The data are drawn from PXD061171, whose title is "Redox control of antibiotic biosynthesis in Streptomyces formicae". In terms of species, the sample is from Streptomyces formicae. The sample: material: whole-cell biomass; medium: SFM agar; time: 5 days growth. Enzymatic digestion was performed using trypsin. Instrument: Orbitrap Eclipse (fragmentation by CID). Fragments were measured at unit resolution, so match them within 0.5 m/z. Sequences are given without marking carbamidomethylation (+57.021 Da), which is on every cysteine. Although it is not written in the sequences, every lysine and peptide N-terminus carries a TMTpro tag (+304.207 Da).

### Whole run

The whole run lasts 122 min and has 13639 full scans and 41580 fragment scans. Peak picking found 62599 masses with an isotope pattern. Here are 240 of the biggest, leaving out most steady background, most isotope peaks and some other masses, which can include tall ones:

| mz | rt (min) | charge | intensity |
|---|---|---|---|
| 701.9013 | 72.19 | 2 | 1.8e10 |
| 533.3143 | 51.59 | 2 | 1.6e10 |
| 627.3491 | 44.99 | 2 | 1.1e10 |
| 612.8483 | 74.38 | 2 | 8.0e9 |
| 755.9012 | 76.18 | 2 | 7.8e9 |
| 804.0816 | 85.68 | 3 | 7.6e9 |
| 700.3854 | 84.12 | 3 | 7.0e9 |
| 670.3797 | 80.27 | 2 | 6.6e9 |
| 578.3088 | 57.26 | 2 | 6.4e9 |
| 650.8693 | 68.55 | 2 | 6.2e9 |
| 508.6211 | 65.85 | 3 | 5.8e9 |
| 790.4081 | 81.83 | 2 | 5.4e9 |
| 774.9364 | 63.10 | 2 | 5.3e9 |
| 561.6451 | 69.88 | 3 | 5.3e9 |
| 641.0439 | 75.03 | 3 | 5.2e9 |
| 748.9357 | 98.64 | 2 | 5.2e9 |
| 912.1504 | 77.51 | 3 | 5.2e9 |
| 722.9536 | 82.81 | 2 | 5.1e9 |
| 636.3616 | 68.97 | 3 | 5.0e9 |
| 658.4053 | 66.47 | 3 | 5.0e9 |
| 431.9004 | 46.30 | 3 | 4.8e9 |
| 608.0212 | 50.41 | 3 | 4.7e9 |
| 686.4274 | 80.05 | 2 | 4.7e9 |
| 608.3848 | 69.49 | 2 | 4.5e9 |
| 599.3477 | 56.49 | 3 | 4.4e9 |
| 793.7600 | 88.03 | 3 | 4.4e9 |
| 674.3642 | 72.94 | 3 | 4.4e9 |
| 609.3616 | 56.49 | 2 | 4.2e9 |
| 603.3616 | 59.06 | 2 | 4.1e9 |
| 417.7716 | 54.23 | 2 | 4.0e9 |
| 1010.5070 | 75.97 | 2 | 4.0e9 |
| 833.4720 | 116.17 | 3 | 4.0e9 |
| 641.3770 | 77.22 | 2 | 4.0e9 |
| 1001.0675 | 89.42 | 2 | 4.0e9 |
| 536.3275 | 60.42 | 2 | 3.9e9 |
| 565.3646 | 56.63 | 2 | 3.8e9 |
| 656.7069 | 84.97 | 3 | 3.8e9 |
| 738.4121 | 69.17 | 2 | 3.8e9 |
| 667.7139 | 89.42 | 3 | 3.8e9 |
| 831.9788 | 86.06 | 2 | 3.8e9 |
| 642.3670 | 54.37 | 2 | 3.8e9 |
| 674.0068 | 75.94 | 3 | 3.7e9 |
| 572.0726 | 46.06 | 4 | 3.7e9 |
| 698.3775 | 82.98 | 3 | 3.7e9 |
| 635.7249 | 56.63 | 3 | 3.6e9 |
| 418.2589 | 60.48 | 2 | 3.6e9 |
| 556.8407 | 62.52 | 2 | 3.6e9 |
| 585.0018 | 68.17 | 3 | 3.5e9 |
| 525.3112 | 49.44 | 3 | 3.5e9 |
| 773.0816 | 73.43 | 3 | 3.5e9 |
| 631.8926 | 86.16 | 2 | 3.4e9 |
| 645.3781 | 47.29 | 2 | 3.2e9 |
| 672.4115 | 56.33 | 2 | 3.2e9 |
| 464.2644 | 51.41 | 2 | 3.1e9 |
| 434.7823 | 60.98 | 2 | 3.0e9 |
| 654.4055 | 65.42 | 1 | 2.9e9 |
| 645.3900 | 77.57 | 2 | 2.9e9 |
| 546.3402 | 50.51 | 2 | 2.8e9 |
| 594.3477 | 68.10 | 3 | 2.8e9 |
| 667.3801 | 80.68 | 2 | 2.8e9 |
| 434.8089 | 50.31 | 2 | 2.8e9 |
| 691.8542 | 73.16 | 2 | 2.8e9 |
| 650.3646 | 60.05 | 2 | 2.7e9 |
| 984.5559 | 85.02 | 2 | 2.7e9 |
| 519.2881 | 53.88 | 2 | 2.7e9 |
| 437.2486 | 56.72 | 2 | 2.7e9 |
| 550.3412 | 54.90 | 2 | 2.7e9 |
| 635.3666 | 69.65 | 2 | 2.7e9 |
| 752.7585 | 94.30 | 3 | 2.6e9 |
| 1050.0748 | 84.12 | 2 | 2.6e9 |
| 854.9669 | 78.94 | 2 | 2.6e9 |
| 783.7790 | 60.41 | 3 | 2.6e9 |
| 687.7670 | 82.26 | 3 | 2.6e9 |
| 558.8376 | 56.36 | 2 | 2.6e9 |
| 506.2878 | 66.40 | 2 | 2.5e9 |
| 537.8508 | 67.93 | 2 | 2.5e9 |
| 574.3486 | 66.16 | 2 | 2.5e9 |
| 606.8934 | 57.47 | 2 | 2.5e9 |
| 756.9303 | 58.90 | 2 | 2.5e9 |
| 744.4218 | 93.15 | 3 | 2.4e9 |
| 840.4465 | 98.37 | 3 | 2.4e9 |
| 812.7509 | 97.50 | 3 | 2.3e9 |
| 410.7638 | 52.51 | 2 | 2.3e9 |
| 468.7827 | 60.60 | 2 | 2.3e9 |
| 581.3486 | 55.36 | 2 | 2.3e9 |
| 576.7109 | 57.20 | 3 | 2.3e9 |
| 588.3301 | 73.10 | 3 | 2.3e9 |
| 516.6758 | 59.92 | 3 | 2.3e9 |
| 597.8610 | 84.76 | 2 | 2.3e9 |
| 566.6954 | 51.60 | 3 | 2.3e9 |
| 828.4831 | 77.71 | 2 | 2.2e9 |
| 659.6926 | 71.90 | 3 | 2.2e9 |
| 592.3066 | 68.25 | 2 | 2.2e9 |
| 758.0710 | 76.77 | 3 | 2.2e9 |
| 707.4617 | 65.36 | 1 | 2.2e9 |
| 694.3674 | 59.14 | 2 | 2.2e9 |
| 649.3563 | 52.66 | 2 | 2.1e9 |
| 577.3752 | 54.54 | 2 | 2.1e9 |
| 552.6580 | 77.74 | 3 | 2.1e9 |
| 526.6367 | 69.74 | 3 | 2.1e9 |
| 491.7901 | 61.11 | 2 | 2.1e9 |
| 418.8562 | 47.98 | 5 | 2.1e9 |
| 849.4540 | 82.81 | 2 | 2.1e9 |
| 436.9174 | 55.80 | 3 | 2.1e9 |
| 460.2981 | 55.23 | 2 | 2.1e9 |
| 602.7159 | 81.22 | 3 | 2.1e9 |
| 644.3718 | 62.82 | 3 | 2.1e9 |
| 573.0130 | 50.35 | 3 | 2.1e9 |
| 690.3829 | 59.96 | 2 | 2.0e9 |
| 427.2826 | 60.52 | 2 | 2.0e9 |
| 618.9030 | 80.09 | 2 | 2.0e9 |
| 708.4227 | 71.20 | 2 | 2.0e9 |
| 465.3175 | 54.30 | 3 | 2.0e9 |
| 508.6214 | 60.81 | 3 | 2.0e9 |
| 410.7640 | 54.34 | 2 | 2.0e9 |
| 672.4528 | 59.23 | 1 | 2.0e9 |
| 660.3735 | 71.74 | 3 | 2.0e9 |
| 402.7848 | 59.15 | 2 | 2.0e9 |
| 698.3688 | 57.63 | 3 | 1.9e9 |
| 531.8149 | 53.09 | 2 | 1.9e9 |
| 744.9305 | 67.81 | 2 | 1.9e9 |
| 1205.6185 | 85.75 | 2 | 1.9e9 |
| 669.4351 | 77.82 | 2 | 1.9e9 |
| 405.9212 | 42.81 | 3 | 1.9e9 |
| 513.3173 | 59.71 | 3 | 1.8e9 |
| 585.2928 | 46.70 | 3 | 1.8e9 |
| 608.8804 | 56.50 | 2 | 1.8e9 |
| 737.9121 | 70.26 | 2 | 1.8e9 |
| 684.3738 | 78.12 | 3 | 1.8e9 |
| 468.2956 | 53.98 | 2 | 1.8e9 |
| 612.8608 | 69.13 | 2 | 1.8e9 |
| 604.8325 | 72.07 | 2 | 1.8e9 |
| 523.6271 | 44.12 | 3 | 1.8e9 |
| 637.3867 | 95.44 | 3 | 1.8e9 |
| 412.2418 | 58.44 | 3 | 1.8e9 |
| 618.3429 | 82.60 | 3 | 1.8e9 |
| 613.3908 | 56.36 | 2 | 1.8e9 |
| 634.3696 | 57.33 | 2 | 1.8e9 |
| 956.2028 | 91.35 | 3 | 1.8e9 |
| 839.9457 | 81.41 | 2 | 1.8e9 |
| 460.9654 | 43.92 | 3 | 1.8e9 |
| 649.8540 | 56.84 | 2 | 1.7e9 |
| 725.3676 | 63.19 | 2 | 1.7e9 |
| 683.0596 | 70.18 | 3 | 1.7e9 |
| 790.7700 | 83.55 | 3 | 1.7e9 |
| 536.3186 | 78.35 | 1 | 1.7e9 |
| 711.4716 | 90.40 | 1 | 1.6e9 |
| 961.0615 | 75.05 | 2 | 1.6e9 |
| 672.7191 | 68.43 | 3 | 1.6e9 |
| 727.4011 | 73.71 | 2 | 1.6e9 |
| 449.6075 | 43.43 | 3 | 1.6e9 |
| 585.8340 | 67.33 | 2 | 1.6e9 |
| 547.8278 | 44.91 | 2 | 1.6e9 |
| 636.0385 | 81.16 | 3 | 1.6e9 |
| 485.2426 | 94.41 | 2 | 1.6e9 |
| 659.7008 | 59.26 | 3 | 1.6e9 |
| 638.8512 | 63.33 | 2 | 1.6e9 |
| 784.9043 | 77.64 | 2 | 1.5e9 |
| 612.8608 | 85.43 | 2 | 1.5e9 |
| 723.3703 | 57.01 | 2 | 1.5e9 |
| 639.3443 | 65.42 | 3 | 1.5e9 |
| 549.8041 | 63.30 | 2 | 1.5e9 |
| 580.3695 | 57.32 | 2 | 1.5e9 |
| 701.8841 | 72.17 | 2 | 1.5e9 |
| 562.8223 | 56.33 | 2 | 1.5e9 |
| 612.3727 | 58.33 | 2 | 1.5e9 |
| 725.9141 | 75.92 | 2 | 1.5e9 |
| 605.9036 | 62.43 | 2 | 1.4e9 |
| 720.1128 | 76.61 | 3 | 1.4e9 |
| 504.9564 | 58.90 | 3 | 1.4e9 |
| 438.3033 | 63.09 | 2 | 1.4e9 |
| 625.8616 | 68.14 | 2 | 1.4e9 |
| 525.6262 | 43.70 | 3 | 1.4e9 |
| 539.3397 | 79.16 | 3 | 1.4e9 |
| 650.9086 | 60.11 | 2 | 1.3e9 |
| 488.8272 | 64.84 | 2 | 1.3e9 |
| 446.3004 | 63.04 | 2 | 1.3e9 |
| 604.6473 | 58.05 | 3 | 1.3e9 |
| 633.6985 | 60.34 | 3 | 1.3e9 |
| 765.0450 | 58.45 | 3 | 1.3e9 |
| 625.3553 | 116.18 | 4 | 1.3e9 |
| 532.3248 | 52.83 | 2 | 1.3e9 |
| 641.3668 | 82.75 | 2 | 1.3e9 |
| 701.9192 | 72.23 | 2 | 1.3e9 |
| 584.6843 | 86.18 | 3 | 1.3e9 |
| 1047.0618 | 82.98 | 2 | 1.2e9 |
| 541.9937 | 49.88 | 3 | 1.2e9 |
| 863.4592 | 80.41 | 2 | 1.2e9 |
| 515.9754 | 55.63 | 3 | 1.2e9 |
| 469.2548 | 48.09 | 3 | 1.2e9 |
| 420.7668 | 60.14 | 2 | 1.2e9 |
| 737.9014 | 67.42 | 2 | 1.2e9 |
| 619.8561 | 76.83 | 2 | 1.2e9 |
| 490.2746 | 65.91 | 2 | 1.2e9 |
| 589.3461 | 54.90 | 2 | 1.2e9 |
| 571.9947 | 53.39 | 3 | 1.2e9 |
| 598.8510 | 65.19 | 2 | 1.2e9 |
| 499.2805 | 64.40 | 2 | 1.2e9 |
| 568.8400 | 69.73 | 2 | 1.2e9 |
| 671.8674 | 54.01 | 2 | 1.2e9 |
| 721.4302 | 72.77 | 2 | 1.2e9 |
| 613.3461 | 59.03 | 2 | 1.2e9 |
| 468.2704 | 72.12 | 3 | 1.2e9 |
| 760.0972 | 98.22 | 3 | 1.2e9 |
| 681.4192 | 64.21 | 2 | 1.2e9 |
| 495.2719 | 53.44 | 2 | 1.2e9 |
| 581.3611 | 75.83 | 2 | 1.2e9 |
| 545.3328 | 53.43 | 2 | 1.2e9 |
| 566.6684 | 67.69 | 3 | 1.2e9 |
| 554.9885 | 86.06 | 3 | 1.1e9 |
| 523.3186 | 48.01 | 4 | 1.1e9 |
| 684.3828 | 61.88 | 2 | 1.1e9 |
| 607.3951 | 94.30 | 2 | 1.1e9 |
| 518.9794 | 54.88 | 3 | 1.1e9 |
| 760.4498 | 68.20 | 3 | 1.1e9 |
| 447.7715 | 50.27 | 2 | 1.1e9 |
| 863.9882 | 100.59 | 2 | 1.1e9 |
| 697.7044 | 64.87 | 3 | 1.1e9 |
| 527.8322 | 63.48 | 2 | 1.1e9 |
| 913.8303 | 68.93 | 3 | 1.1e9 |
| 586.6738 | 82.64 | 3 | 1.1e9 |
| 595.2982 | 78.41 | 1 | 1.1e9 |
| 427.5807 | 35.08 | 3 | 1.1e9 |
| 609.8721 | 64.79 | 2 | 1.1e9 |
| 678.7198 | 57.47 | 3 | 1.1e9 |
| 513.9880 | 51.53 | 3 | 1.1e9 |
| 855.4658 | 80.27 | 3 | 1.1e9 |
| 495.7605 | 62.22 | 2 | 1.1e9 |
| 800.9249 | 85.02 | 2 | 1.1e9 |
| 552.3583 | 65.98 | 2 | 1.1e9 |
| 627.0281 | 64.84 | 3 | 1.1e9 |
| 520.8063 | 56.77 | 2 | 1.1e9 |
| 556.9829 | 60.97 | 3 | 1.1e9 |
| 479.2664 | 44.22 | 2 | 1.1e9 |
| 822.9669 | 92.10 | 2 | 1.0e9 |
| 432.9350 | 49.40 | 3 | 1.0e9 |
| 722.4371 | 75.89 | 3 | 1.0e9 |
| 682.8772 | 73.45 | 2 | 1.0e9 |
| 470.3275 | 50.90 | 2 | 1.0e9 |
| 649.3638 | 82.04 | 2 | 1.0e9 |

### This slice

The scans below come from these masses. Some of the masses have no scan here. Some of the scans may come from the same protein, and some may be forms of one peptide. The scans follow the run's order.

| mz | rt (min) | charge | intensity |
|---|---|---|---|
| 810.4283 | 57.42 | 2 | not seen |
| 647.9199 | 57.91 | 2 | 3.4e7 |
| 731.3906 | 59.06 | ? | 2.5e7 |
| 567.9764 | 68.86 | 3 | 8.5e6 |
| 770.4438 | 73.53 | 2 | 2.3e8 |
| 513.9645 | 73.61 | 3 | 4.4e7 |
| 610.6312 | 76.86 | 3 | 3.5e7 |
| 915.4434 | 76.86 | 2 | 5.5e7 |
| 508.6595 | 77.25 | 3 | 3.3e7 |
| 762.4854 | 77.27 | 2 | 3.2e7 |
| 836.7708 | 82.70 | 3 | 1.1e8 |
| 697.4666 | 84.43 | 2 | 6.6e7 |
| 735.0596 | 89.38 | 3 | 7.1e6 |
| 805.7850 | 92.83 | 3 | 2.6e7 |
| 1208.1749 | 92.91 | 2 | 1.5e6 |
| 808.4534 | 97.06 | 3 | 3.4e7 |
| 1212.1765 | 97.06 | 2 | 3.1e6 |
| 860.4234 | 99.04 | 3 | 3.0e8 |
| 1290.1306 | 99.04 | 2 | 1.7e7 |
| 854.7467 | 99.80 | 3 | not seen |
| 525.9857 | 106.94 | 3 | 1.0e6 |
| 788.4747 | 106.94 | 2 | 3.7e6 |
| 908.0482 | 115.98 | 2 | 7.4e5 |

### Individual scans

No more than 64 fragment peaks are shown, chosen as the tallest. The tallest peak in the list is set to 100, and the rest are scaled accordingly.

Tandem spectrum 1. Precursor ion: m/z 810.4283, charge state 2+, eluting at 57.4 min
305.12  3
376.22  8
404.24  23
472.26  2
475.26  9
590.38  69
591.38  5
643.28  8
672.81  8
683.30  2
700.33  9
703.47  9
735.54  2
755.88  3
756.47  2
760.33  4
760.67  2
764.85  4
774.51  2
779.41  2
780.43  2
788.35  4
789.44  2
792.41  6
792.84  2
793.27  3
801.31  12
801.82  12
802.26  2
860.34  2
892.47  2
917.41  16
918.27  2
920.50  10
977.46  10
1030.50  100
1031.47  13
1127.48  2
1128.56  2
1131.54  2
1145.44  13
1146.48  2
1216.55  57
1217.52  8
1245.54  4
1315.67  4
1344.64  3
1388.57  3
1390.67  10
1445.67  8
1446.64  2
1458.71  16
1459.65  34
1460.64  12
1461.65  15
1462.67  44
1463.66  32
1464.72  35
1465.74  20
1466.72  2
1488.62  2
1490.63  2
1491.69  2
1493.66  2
Assigned peaks: y6 643.28, y7 +G 700.33, y8 +C 860.34, y9 +G 917.41, y10 +L 1030.50, y11 +D 1145.44, y12 +A 1216.55, b1 +V 404.24, b2 +A 475.26, b3 +D 590.38, b4 +L 703.47, b5 +G 760.33, b6 +C 920.50, b7 +G 977.46, b9 +PG 1131.54, b10 +N 1245.54, b11 +V 1344.64, b12 +T 1445.67, y4-NH3 472.26, y7-NH3 683.30, y11-H2O 1127.48, a1 376.22, a6 892.47, precursor-H2O++ 801.31, b3 isotope 591.38, y9 isotope 918.27, y10 isotope 1031.47, y11 isotope 1146.48, y12 isotope 1217.52, b12 isotope 1446.64
Putative peptide: VADLGCGPGNVTR
Reliability: very strong, 99%
Source protein: Trans-aconitate 2-methyltransferase (tam, A0A291QA42)

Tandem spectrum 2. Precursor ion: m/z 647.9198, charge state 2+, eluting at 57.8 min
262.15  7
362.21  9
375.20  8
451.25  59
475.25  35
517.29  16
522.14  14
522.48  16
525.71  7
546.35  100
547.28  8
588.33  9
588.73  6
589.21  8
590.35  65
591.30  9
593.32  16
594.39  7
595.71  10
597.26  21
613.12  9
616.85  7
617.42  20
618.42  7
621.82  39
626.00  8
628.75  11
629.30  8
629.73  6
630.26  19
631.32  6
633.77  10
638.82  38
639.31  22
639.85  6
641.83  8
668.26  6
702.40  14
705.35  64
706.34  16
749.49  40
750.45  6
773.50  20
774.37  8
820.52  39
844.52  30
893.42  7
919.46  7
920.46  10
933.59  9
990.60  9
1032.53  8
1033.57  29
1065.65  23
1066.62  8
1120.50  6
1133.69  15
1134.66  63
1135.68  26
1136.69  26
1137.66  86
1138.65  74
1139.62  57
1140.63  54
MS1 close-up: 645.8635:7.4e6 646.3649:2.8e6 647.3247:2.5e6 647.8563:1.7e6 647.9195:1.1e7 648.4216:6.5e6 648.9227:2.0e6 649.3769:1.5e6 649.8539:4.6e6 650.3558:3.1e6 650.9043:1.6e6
Assigned peaks: y1 +K 451.25, y2 +A 522.48, y3 +A 593.32, y5 +VG 749.49, y5++ 375.20, y6 +A 820.52, y7 +L 933.59, b1 +G 362.21, b2 +L 475.25, b3 +A 546.35, b5 +VG 702.40, b6 +A 773.50, b7 +A 844.52, a4 617.42, precursor-H2O++ 638.82, b3 isotope 547.28, y3 isotope 594.39, y5 isotope 750.45, b6 isotope 774.37
Putative peptide: GLAVGAAK
Reliability: moderate, 80%
Not ruled out: other (very weak, 20%)
Source protein: CHAD domain-containing protein (KY5_3807, A0A291QBJ0), if the peptide is right

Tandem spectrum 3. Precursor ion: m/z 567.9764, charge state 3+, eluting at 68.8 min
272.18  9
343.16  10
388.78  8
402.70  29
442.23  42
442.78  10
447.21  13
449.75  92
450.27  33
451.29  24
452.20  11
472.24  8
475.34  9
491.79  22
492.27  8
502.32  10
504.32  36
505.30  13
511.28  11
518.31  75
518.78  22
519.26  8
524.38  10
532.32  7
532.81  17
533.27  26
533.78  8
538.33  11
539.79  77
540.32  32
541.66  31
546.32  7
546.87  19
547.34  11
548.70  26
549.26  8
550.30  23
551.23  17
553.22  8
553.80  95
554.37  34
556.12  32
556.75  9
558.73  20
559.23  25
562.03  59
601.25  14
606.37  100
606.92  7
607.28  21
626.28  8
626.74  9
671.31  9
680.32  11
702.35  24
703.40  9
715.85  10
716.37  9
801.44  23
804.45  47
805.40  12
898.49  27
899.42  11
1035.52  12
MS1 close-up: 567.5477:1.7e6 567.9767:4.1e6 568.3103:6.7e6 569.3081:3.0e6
Assigned peaks: y2 +PR 272.18, y3 +A 343.16, y4 +E 472.24, y5 +E 601.25, y6 +T 702.35, y7 +V 801.44, y8 +P 898.49, y8++ 449.75, y10++ +PT 548.70, b2 +LG 475.34, b3 +M 606.37, b5 +PT 804.45, b10++ 680.32, b11++ +A 715.85, b6-H2O++ 442.23, b9-H2O++ 606.92, precursor-H2O+++ 562.03, b5 isotope 805.40, y8 isotope 899.42
Putative peptide: LGMPTPVTEEAPR
Reliability: very strong, 99%
Source protein: cytochrome-c oxidase (coxB, A0ABY3WYV3)

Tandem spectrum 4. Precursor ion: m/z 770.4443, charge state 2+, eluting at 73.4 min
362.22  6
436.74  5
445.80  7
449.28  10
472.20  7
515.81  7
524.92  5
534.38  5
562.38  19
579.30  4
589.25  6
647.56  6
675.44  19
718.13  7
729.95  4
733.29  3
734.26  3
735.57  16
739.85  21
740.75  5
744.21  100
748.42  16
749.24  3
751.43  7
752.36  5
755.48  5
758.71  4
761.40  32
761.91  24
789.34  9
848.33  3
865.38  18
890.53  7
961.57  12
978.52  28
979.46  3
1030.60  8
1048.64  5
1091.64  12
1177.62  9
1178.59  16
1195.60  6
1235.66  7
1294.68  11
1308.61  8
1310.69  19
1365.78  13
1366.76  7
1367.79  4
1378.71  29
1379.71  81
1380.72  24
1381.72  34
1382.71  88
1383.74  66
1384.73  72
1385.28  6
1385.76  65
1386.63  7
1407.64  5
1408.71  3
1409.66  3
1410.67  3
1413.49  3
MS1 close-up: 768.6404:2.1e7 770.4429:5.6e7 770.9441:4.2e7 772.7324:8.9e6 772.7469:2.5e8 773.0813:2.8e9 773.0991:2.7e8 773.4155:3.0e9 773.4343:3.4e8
Assigned peaks: y5 579.30, y7 +TA 751.43, y8 +N 865.38, y9 +I 978.52, y10 +I 1091.64, y11 +S 1178.59, b1 +G 362.22, b2 +S 449.28, b3 +I 562.38, b4 +I 675.44, b5 +N 789.34, b6 +T 890.53, b7 +A 961.57, b8 +S 1048.64, b9 +F 1195.60, b10 +V 1294.68, b11 +A 1365.78, b8-H2O 1030.60, b9-H2O 1177.62, a3 534.38, a4 647.56, precursor-H2O++ 761.40, y9 isotope 979.46, b11 isotope 1366.76
Putative peptide: GSIINTASFVAR
Reliability: very strong, 99%
Source protein: 3-oxoacyl-ACP reductase (J4032_23785, A0ABY3WR21)

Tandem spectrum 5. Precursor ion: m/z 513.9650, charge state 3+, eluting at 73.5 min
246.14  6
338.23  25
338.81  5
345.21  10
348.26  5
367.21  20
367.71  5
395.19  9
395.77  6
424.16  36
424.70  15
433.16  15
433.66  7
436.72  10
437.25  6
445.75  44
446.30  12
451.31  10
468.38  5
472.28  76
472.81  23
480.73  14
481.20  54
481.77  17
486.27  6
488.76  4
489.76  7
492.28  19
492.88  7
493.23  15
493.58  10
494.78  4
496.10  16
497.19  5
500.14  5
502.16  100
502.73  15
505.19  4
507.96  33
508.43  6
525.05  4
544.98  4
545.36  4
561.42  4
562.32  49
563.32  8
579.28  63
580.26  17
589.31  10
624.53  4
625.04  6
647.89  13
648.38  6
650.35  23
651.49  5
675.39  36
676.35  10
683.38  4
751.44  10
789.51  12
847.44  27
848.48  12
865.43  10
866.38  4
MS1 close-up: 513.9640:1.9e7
Same neutral mass as scan 4, in a different charge state and at about the same time. Recurring here: that scan's b3, b4, b5, y5, y7 and y8.
Assigned peaks: y2 +AR 246.14, y3 +V 345.21, y4 +F 492.28, y5 +S 579.28, y6 +A 650.35, y7 +T 751.44, y8 +N 865.43, y8++ 433.16, y9++ +I 489.76, b3 +GSI 562.32, b4 +I 675.39, b5 +N 789.51, b6++ +T 445.75, b7++ +A 481.20, b10++ +SFV 647.89, b11++ +A 683.38, y7-H2O++ 367.21, y8-H2O 847.44, b6-H2O++ 436.72, b7-H2O++ 472.28, precursor-H2O+++ 507.96, b3 isotope 563.32, y5 isotope 580.26, y6 isotope 651.49, b4 isotope 676.35, y8-H2O isotope 848.48, y8 isotope 866.38
Putative peptide: GSIINTASFVAR
Reliability: very strong, 99%
Source protein: 3-oxoacyl-ACP reductase (J4032_23785, A0ABY3WR21)

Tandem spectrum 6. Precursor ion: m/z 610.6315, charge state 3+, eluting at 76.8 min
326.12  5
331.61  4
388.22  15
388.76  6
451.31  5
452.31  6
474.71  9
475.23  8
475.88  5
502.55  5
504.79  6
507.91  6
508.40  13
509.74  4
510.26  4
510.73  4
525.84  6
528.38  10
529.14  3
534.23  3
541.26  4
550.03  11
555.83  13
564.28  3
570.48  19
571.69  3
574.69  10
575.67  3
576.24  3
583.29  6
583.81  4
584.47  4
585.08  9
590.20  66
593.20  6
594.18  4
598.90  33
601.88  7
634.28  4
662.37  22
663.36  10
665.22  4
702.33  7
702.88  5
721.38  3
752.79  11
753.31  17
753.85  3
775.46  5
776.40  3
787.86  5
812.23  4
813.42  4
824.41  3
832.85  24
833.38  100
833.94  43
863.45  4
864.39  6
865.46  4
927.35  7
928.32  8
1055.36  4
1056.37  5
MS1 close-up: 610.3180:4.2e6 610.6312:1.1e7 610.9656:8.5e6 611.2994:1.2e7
Assigned peaks: y2 +CF 326.12, y4 +HT 564.28, y5 +T 665.22, y6 +F 812.23, y7 +D 927.35, y8 +Q 1055.36, y8++ 528.38, y9++ +L 585.08, b3 +ASA 534.23, b4 +Q 662.37, b5 +L 775.46, b5++ 388.22, b10++ 702.33, b11++ +T 753.31, b12++ +C 833.38, b4 isotope 663.36, b5 isotope 776.40
Putative peptide: ASAQLQDFTHTCF
Reliability: strong, 90%
Source protein: 4-aminobutyrate aminotransferase (KY5_5831c, A0A291QGL1)

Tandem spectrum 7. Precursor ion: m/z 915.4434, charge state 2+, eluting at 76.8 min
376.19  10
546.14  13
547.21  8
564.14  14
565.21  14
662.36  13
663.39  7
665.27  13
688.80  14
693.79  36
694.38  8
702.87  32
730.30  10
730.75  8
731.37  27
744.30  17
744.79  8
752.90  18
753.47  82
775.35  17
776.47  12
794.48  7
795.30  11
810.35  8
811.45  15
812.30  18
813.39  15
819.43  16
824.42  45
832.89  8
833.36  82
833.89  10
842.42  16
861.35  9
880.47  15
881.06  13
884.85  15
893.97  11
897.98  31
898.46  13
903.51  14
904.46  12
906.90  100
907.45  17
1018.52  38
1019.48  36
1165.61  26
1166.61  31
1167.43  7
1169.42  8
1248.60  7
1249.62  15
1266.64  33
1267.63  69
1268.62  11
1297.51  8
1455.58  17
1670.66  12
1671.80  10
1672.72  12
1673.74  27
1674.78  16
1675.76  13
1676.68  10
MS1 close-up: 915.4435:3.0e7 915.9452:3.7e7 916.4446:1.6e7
The same neutral mass as scan 6, at another charge and at about the same time. Shared peaks include that scan's b4, b5, b11++, b12++, y4, y5 and y6.
Assigned peaks: y4 564.14, y5 +T 665.27, y6 +F 812.30, b1 +A 376.19, b4 +SAQ 662.36, b5 +L 775.35, b6 +Q 903.51, b7 +D 1018.52, b8 +F 1165.61, b9 +T 1266.64, b11++ +HT 752.90, b12++ +C 833.36, y4-H2O 546.14, y6-H2O 794.48, b9-H2O 1248.60, b9-NH3 1249.62, precursor-H2O++ 906.90, b4 isotope 663.39
Putative peptide: ASAQLQDFTHTCF
Reliability: very strong, 99%
Source protein: 4-aminobutyrate aminotransferase (KY5_5831c, A0A291QGL1)

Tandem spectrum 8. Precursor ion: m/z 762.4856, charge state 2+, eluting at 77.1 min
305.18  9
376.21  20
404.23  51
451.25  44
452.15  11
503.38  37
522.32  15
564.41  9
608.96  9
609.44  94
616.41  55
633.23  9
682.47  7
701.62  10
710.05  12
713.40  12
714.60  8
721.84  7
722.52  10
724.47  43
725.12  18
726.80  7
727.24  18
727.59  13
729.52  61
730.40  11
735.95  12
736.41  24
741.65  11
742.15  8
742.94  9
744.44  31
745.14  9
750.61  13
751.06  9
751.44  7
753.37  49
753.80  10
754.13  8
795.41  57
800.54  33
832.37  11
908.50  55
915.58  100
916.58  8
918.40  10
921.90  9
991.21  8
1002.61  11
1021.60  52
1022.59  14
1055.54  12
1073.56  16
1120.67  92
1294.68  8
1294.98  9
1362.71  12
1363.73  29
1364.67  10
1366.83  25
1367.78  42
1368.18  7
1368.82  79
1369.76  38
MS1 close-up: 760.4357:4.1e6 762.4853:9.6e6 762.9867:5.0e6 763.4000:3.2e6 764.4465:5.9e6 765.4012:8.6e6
Assigned peaks: y1 +K 451.25, y2 +A 522.32, y3 +S 609.44, y4 +D 724.47, y5 +A 795.41, y6 +L 908.50, y7 +L 1021.60, y8 +V 1120.67, b1 +V 404.23, b2 +V 503.38, b3 +L 616.41, b4 +L 729.52, b5 +A 800.54, b6 +D 915.58, b7 +S 1002.61, b8 +A 1073.56, b8-H2O 1055.54, a1 376.21, precursor-H2O++ 753.37, y1 isotope 452.15, b4 isotope 730.40, b6 isotope 916.58, y7 isotope 1022.59
Putative peptide: VVLLADSAK
Reliability: very strong, 99%
Source protein: Lactose phosphotransferase system repressor (KY5_3406c, A0A291QAE9)

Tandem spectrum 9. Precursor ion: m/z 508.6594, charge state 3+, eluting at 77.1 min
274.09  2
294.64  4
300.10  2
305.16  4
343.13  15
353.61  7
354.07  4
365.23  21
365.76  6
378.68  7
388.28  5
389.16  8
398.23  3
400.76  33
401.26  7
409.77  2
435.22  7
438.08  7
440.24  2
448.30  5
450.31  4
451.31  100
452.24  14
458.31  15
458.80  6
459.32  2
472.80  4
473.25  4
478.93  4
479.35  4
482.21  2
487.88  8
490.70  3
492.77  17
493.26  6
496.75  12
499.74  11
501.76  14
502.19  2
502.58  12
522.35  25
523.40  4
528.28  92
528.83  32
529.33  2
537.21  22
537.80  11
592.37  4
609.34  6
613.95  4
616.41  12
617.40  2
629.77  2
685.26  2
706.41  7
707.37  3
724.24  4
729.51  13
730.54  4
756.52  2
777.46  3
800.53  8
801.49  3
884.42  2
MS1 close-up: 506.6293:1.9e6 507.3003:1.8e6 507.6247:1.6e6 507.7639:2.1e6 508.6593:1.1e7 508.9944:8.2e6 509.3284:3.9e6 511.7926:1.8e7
The same neutral mass as scan 8, in a different charge state and at about the same time. Recurring here: scan 8's b3, b4, b5, y1, y2 and y3.
Assigned peaks: y1 +K 451.31, y2 +A 522.35, y3 +S 609.34, y5++ +AD 398.23, b3 +VVL 616.41, b4 +L 729.51, b4++ 365.23, b5 +A 800.53, b5++ 400.76, b6++ +D 458.31, b7++ +S 501.76, b8++ +A 537.21, y3-NH3 592.37, b7-H2O++ 492.77, b8-H2O++ 528.28, y1 isotope 452.24, y2 isotope 523.40, b3 isotope 617.40, b4 isotope 730.54, b5 isotope 801.49
Putative peptide: VVLLADSAK
Reliability: very strong, 99%
Source protein: Lactose phosphotransferase system repressor (KY5_3406c, A0A291QAE9)

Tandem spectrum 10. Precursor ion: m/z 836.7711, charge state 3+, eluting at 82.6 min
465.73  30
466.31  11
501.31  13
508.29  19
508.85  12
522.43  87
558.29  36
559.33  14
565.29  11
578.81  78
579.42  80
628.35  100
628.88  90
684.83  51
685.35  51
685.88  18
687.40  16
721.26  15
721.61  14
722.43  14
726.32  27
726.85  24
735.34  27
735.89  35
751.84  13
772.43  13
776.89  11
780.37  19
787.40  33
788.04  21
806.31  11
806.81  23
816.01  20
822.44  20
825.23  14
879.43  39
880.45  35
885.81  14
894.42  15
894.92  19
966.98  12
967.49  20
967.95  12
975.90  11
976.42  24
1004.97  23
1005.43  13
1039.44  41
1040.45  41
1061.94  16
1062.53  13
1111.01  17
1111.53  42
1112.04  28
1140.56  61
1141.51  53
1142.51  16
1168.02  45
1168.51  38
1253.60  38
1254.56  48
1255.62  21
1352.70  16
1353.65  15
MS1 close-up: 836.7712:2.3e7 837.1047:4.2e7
Assigned peaks: y4 501.31, y5 +G 558.29, y6 +Y 721.26, y7 +T 822.44, y8 +G 879.43, y9 +C 1039.44, y10 +T 1140.56, y11 +L 1253.60, y12 +V 1352.70, b6++ 465.73, b7++ +L 522.43, b8++ +L 578.81, b9++ +V 628.35, b10++ +L 685.35, b11++ +T 735.89, b14++ +CGT 894.92, b15++ +Y 976.42, b16++ +G 1004.97, b17++ +N 1061.94, b18++ +V 1111.53, b19++ +L 1168.02, b15-H2O++ 966.98, a2 508.29, b4-H2O or b11-H2O++ 726.32, y5 isotope 559.33, y10 isotope 1141.51, y12 isotope 1353.65
Putative peptide: ACHAEGLLVLTCGTYGNVLR
Reliability: very strong, 99%
Source protein: 4-aminobutyrate aminotransferase (KY5_5831c, A0A291QGL1)

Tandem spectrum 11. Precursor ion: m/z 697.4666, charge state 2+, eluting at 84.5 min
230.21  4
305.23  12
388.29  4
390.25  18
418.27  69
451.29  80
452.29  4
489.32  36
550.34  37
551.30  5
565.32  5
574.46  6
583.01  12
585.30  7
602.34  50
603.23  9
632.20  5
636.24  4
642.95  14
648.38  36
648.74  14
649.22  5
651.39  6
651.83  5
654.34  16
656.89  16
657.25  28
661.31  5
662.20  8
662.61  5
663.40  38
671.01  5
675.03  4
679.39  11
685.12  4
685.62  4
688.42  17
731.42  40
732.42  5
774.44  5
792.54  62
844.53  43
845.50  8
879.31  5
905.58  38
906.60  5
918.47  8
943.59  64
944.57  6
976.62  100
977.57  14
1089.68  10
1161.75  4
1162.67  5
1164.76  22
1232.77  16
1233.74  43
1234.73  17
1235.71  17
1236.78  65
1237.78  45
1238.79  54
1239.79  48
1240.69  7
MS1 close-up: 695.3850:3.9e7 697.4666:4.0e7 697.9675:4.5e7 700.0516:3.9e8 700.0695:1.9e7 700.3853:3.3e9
Assigned peaks: y1 +K 451.29, y2 +V 550.34, y3 +L 663.40, y4 +E 792.54, y5 +I 905.58, y6 +A 976.62, b1 +I 418.27, b2 +A 489.32, b3 +I 602.34, b4 +E 731.42, b5 +L 844.53, b6 +V 943.59, y4-H2O 774.44, a1 390.25, a3 574.46, precursor-H2O++ 688.42, y1 isotope 452.29, y2 isotope 551.30, b3 isotope 603.23, b4 isotope 732.42, b5 isotope 845.50, y5 isotope 906.60, b6 isotope 944.57, y6 isotope 977.57
Putative peptide: IAIELVK
Reliability: very strong, 99%
Source protein: 4-aminobutyrate aminotransferase (KY5_5831c, A0A291QGL1)

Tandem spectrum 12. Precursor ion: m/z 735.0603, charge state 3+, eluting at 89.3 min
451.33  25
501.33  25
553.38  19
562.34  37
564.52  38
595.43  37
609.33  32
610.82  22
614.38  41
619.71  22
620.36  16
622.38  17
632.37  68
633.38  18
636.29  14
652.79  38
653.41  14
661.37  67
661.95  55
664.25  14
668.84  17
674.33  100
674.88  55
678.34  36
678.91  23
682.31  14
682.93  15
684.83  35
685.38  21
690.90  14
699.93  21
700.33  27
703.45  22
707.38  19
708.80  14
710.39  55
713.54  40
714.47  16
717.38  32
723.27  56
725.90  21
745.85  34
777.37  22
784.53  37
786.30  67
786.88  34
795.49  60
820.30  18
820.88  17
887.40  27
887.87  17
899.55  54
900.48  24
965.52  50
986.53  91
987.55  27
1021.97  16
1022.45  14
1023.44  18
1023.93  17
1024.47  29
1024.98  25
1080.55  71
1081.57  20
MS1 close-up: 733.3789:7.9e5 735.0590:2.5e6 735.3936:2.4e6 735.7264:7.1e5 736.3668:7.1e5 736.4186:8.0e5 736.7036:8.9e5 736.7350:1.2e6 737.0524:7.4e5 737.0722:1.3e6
Assigned peaks: y5 501.33, y6 +I 614.38, y7 +V 713.54, y8 +A 784.53, y9 +D 899.55, y10 +S 986.53, y11++ +H 562.34, y15++ 786.30, b3 +VLD 632.37, b4 +A 703.45, b6 +FD 965.52, b7 +D 1080.55, b8++ +H 609.33, b9++ +S 652.79, b10++ +D 710.39, b11++ +A 745.85, b12++ +V 795.49, b14++ +IA 887.40, b4-H2O 685.38, b3 isotope 633.38, y7 isotope 714.47, y10 isotope 987.55, b7 isotope 1081.57
Putative peptide: VLDAFDDHSDAVIALAAR
Reliability: very strong, 99%
Source protein: Methylglutaconyl-CoA hydratase (KY5_3580c, A0A291QAK9)

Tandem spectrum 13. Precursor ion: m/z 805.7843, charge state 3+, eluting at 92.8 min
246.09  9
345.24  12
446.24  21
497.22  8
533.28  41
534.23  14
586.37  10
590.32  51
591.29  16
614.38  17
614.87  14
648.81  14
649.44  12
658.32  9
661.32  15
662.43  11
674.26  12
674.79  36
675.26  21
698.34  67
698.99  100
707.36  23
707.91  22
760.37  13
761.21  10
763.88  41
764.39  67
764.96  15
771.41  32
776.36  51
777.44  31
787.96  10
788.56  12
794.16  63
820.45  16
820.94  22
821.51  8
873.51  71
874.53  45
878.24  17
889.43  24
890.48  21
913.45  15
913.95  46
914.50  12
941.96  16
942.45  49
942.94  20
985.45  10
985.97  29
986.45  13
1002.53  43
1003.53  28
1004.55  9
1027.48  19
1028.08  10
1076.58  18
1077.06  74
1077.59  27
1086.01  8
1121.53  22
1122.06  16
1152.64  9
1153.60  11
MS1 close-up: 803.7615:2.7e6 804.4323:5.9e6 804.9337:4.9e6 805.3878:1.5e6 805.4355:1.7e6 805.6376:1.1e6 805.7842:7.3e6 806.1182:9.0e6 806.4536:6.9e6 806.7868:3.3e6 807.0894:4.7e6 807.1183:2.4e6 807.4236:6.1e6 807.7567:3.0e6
Assigned peaks: y2 +AR 246.09, y3 +V 345.24, y4 +T 446.24, y5 +S 533.28, y6 +G 590.32, y7 +A 661.32, y8 +D 776.36, y9 +L 889.43, y10 +I 1002.53, b5 760.37, b6 +L 873.51, b11++ 658.32, b12++ +V 707.36, b13++ +I 764.39, b14++ +L 820.94, b15++ +D 878.24, b16++ +A 913.95, b17++ +G 942.45, b18++ +S 985.97, b9-H2O 1152.64, b11-H2O++ 648.81, b12-H2O++ 698.34, b20-H2O++ 1076.58, y5 isotope 534.23, y6 isotope 591.29, y8 isotope 777.44, b6 isotope 874.53, y10 isotope 1003.53
Putative peptide: AALAELPAEGSVILDAGSTVAR
Reliability: very strong, 99%
Source protein: Lactose phosphotransferase system repressor (KY5_3406c, A0A291QAE9)

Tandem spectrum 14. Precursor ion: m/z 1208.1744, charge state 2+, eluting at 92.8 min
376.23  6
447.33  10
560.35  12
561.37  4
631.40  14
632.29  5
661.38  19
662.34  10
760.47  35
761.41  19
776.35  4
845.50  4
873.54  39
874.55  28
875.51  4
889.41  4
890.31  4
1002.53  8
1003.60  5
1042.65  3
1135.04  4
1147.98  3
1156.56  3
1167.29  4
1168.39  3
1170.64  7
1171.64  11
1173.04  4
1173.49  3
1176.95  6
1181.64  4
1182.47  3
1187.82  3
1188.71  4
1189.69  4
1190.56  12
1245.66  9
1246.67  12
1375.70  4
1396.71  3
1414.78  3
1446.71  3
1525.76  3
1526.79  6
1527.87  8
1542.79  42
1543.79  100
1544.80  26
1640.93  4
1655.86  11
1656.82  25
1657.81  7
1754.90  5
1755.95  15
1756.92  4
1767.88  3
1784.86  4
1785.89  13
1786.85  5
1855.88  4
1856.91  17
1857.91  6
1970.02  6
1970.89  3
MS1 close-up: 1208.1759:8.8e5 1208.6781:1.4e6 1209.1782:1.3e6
Same neutral mass as scan 13, at another charge and at about the same time. Shared peaks include that scan's b5, b6, y7, y8, y9 and y10.
Assigned peaks: y7 661.38, y8 +D 776.35, y9 +L 889.41, y10 +I 1002.53, y12 +SV 1188.71, y13 +G 1245.66, y16 +PAE 1542.79, y17 +L 1655.86, y18 +E 1784.86, y19 +A 1855.88, b1 +A 376.23, b2 +A 447.33, b3 +L 560.35, b4 +A 631.40, b5 +E 760.47, b6 +L 873.54, b13 1526.79, b15 +LD 1754.90, b18 +AGS 1970.02, y12-NH3 1171.64, y16-NH3 1525.76, y18-NH3 1767.88, b12-NH3 1396.71, a6 845.50, b3 isotope 561.37, b4 isotope 632.29, y7 isotope 662.34, b5 isotope 761.41, b6 isotope 874.55, y10 isotope 1003.60, b18 isotope 1970.89
Putative peptide: AALAELPAEGSVILDAGSTVAR
Reliability: very strong, 99%
Source protein: Lactose phosphotransferase system repressor (KY5_3406c, A0A291QAE9)

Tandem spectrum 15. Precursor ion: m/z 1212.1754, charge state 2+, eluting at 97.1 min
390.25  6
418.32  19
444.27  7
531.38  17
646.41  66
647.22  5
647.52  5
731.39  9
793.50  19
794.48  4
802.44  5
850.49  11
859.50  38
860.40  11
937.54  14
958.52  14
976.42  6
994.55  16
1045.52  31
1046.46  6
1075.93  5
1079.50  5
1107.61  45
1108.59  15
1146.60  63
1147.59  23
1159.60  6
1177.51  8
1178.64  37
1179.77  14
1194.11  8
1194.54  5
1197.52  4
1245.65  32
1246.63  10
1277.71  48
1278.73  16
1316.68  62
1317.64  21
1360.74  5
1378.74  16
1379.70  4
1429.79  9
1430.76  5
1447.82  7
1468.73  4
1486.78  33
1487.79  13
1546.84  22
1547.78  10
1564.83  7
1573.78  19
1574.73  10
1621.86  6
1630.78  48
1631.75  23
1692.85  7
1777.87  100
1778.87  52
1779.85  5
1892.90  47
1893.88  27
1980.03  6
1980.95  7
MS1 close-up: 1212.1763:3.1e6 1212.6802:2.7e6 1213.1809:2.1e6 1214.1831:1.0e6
Assigned peaks: y4 444.27, y7 +SAE 731.39, y8 +A 802.44, y9 +G 859.50, y10 +V 958.52, y11 +S 1045.52, y12 +T 1146.60, y13 +V 1245.65, y14 +A 1316.68, y15 +I 1429.79, y16 +G 1486.78, y17 +S 1573.78, y18 +G 1630.78, y19 +F 1777.87, y20 +D 1892.90, b1 +L 418.32, b2 +I 531.38, b3 +D 646.41, b4 +F 793.50, b5 +G 850.49, b6 +S 937.54, b7 +G 994.55, b8 +I 1107.61, b9 +A 1178.64, b10 +V 1277.71, b11 +T 1378.74, b13 +SV 1564.83, b14 +G 1621.86, b15 +A 1692.85, b18 +SAE 1980.03, y16-H2O 1468.73, b7-H2O 976.42, b11-H2O 1360.74, b12-H2O 1447.82, b13-H2O 1546.84, a1 390.25, a8 1079.50, b3 isotope 647.22, b4 isotope 794.48, y9 isotope 860.40, y11 isotope 1046.46, b8 isotope 1108.59, y12 isotope 1147.59, b9 isotope 1179.77, y13 isotope 1246.63, b10 isotope 1278.73, y14 isotope 1317.64, b11 isotope 1379.70, y15 isotope 1430.76, y16 isotope 1487.79, b13-H2O isotope 1547.78, y17 isotope 1574.73, y18 isotope 1631.75, y19 isotope 1778.87, y20 isotope 1893.88, b18 isotope 1980.95
Putative peptide: LIDFGSGIAVTSVGASAEAVVR
Reliability: very strong, 99%
Source protein: 4-aminobutyrate aminotransferase (KY5_5831c, A0A291QGL1)

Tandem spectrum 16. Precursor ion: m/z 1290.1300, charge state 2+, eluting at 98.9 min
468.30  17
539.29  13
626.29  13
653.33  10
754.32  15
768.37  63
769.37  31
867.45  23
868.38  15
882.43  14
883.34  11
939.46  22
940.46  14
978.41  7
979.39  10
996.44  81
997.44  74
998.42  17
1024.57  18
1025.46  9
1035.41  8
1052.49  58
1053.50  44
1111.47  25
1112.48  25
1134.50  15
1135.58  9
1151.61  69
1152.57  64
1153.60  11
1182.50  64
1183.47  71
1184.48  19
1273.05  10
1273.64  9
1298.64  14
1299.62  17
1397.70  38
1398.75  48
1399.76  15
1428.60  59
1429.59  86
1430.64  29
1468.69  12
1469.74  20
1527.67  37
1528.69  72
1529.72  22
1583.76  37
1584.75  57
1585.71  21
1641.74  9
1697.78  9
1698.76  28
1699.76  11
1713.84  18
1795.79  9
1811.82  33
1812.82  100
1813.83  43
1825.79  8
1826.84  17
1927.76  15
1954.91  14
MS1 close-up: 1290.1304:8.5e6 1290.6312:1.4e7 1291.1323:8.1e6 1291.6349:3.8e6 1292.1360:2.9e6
Assigned peaks: y5 626.29, y6 +Q 754.32, y7 +I 867.45, y8 +E 996.44, y9 +D 1111.47, y10 +A 1182.50, y12 +FV 1428.60, y13 +V 1527.67, y15 +GI 1697.78, y16 +N 1811.82, b1 +Y 468.30, b3 +AN 653.33, b4 +D 768.37, b5 +N 882.43, b6 +G 939.46, b7 +I 1052.49, b8 +V 1151.61, b9 +F 1298.64, b10 +V 1397.70, b11 +A 1468.69, b12 +D 1583.76, b14 +EI 1825.79, y8-H2O 978.41, y8-NH3 979.39, b7-NH3 1035.41, b8-NH3 1134.50, a7 1024.57, b2 or y4 539.29, b4 isotope 769.37, y7 isotope 868.38, b6 isotope 940.46, b7 isotope 1053.50, b8-NH3 isotope 1135.58
Putative peptide: YANDNGIVFVADEIQSGFCR
Reliability: very strong, 99%
Source protein: 4-aminobutyrate aminotransferase (KY5_5831c, A0A291QGL1)

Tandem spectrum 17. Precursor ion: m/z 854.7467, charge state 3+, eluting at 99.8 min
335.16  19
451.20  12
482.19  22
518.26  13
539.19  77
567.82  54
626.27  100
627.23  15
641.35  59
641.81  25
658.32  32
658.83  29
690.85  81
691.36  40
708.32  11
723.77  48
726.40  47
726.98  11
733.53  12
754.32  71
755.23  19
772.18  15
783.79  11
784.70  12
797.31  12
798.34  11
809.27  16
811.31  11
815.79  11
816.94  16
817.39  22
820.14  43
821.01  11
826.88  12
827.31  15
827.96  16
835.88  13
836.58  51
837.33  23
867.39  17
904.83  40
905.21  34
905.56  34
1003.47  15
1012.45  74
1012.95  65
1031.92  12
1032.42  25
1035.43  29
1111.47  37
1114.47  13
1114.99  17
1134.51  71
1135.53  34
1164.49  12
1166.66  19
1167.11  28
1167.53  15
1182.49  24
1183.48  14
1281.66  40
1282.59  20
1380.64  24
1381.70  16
Assigned peaks: y2 +CR 335.16, y3 +F 482.19, y4 +G 539.19, y5 +S 626.27, y6 +Q 754.32, y7 +I 867.39, y9 +DE 1111.47, y10 +A 1182.49, y11++ +V 641.35, b7 1035.43, b8 +V 1134.51, b10 +FV 1380.64, b10++ 690.85, b11++ +A 726.40, b12++ +D 783.79, b14++ +EI 904.83, b18++ 1114.99, y10-H2O 1164.49, b16-H2O++ or y18-H2O++ 1003.47, y18++ or b16++ 1012.45, b9 or y11 1281.66, y5 isotope 627.23, y6 isotope 755.23, b8 isotope 1135.53, y10 isotope 1183.48, b10 isotope 1381.70
Putative peptide: YAN[-17.0265]DNGIVFVADEIQSGFCR
Reliability: very weak, 30%
Not ruled out: YANDN[-17.0265]GIVFVADEIQSGFCR (very weak, 30%); other (weak, 40%)
Source protein: 4-aminobutyrate aminotransferase (KY5_5831c, A0A291QGL1), if the peptide is right

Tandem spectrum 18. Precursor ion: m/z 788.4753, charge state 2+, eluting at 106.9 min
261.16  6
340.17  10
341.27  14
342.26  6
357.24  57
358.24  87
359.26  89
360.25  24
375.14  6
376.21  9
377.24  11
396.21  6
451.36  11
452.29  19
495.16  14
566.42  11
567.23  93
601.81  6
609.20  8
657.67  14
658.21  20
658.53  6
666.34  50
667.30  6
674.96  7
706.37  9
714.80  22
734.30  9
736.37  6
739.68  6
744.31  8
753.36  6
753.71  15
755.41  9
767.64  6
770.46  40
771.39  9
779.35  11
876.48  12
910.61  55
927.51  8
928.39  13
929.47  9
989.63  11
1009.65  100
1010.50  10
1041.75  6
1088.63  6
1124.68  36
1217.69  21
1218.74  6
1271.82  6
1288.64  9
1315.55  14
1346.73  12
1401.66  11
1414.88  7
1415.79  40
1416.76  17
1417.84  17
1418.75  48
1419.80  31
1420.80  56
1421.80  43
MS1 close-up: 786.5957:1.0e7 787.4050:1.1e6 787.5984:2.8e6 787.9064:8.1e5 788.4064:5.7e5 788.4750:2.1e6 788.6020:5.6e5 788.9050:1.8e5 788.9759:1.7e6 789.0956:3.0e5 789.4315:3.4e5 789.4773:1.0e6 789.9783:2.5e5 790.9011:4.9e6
Assigned peaks: y3 +ALR 359.26, y8 910.61, y9 +V 1009.65, y10 +D 1124.68, b1 +F 452.29, b2 +D 567.23, b3 +V 666.34, b5 +PL 876.48, b6 +L 989.63, b7 +V 1088.63, b8 +E 1217.69, b9 +A 1288.64, y3-H2O 341.27, b9-NH3 1271.82, precursor-H2O++ 779.35, y3 isotope 360.25, b3 isotope 667.30, y9 isotope 1010.50, b8 isotope 1218.74
Putative peptide: FDVPLLVEALR
Reliability: very strong, 99%
Source protein: Xanthine and CO dehydrogenases maturation factor, XdhC/CoxF family (KY5_0464c, A0A291Q1L3)

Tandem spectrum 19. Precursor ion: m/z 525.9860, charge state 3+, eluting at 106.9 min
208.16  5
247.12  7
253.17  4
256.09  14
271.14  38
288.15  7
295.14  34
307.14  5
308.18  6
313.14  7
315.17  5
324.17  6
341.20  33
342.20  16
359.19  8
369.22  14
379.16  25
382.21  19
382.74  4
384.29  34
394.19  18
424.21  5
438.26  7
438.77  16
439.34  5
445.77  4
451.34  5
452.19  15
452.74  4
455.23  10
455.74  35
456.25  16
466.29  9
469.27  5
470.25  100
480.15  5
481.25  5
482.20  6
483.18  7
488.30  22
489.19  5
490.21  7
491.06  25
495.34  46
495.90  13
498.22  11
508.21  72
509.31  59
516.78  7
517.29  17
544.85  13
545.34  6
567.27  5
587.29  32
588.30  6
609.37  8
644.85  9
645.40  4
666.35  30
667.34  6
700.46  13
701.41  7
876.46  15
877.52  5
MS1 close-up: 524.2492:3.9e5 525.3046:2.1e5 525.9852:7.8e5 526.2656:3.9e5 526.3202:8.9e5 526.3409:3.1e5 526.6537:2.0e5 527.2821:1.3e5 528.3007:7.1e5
The same neutral mass as scan 18, at another charge and at about the same time. Shared peaks include scan 18's b1, b2, b3, b5 and y3.
Assigned peaks: y2 +LR 288.15, y3 +A 359.19, y4 +E 488.30, y5 +V 587.29, y6 +L 700.46, y8++ +PL 455.74, b1 +F 452.19, b2 +D 567.27, b3 +V 666.35, b4++ +P 382.21, b5 +L 876.46, b5++ 438.77, b6++ +L 495.34, b7++ +V 544.85, b8++ +E 609.37, b9++ +A 644.85, y2-NH3 271.14, y3-H2O 341.20, y4-H2O 470.25, a1 424.21, y4 isotope 489.19, y5 isotope 588.30, b3 isotope 667.34, b5 isotope 877.52
Putative peptide: FDVPLLVEALR
Reliability: very strong, 99%
Source protein: Xanthine and CO dehydrogenases maturation factor, XdhC/CoxF family (KY5_0464c, A0A291Q1L3)

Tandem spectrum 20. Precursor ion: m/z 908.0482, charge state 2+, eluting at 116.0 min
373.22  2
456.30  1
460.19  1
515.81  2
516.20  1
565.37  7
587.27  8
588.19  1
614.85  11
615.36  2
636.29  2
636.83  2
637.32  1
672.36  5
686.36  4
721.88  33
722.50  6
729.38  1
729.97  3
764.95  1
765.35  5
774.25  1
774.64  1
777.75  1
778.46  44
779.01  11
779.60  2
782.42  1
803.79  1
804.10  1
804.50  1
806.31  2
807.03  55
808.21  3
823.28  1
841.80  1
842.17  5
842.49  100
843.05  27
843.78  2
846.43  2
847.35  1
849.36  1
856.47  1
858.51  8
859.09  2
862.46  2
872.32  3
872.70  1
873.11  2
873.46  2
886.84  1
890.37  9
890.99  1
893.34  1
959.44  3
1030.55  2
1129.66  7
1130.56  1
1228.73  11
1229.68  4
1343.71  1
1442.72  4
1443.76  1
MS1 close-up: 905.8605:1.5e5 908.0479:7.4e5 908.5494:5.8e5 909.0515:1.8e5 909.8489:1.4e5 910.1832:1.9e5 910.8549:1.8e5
Assigned peaks: none
Putative peptide: unidentified

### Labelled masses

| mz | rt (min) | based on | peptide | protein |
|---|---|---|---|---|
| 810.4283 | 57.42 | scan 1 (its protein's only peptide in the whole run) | VADLGCGPGNVTR | tam (rests on one peptide) |
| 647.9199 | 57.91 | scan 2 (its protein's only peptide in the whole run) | GLAVGAAK (uncertain) | CHAD domain-containing protein (A0A291QBJ0), if the peptide is right (rests on one peptide) |
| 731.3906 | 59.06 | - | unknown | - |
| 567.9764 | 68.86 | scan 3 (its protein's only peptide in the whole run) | LGMPTPVTEEAPR | coxB (rests on one peptide) |
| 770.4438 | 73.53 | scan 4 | GSIINTASFVAR | 3-oxoacyl-ACP reductase (A0ABY3WR21) |
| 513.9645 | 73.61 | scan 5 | GSIINTASFVAR | 3-oxoacyl-ACP reductase (A0ABY3WR21) |
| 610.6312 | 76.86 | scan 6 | ASAQLQDFTHTCF | 4-aminobutyrate aminotransferase (A0A291QGL1) |
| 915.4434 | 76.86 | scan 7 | ASAQLQDFTHTCF | 4-aminobutyrate aminotransferase (A0A291QGL1) |
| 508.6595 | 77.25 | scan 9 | VVLLADSAK | Lactose phosphotransferase system repressor (A0A291QAE9) |
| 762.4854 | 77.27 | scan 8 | VVLLADSAK | Lactose phosphotransferase system repressor (A0A291QAE9) |
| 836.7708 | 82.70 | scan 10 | ACHAEGLLVLTCGTYGNVLR | 4-aminobutyrate aminotransferase (A0A291QGL1) |
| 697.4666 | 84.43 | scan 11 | IAIELVK | 4-aminobutyrate aminotransferase (A0A291QGL1) |
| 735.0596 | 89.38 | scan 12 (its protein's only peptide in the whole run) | VLDAFDDHSDAVIALAAR | Methylglutaconyl-CoA hydratase (A0A291QAK9) (rests on one peptide) |
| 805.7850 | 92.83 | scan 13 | AALAELPAEGSVILDAGSTVAR | Lactose phosphotransferase system repressor (A0A291QAE9) |
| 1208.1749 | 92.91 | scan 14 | AALAELPAEGSVILDAGSTVAR | Lactose phosphotransferase system repressor (A0A291QAE9) |
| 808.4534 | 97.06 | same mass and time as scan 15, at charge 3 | LIDFGSGIAVTSVGASAEAVVR | 4-aminobutyrate aminotransferase (A0A291QGL1) |
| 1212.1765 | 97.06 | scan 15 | LIDFGSGIAVTSVGASAEAVVR | 4-aminobutyrate aminotransferase (A0A291QGL1) |
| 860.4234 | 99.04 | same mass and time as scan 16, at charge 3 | YANDNGIVFVADEIQSGFCR | 4-aminobutyrate aminotransferase (A0A291QGL1) |
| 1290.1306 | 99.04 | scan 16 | YANDNGIVFVADEIQSGFCR | 4-aminobutyrate aminotransferase (A0A291QGL1) |
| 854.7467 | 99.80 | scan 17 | YAN[-17.0265]DNGIVFVADEIQSGFCR (only a guess) | 4-aminobutyrate aminotransferase (A0A291QGL1), if the peptide is right |
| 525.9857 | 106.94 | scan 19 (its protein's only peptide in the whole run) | FDVPLLVEALR | Xanthine and CO dehydrogenases maturation factor, XdhC/CoxF family (A0A291Q1L3) (rests on one peptide) |
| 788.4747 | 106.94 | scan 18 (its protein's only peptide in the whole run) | FDVPLLVEALR | Xanthine and CO dehydrogenases maturation factor, XdhC/CoxF family (A0A291Q1L3) (rests on one peptide) |
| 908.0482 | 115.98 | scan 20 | unknown | - |

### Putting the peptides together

- Scans 6, 7, 10, 11, 15 and 16: 5 peptides of 4-aminobutyrate aminotransferase (KY5_5831c, A0A291QGL1). These scans cover residues 58-79, 81-93, 248-267, 375-381 and 399-418 of its 444 residues. Scan 17 may belong here too.
- Scans 8, 9, 13 and 14: 2 peptides of Lactose phosphotransferase system repressor (KY5_3406c, A0A291QAE9). These scans cover residues 85-106 and 203-211 of its 253 residues.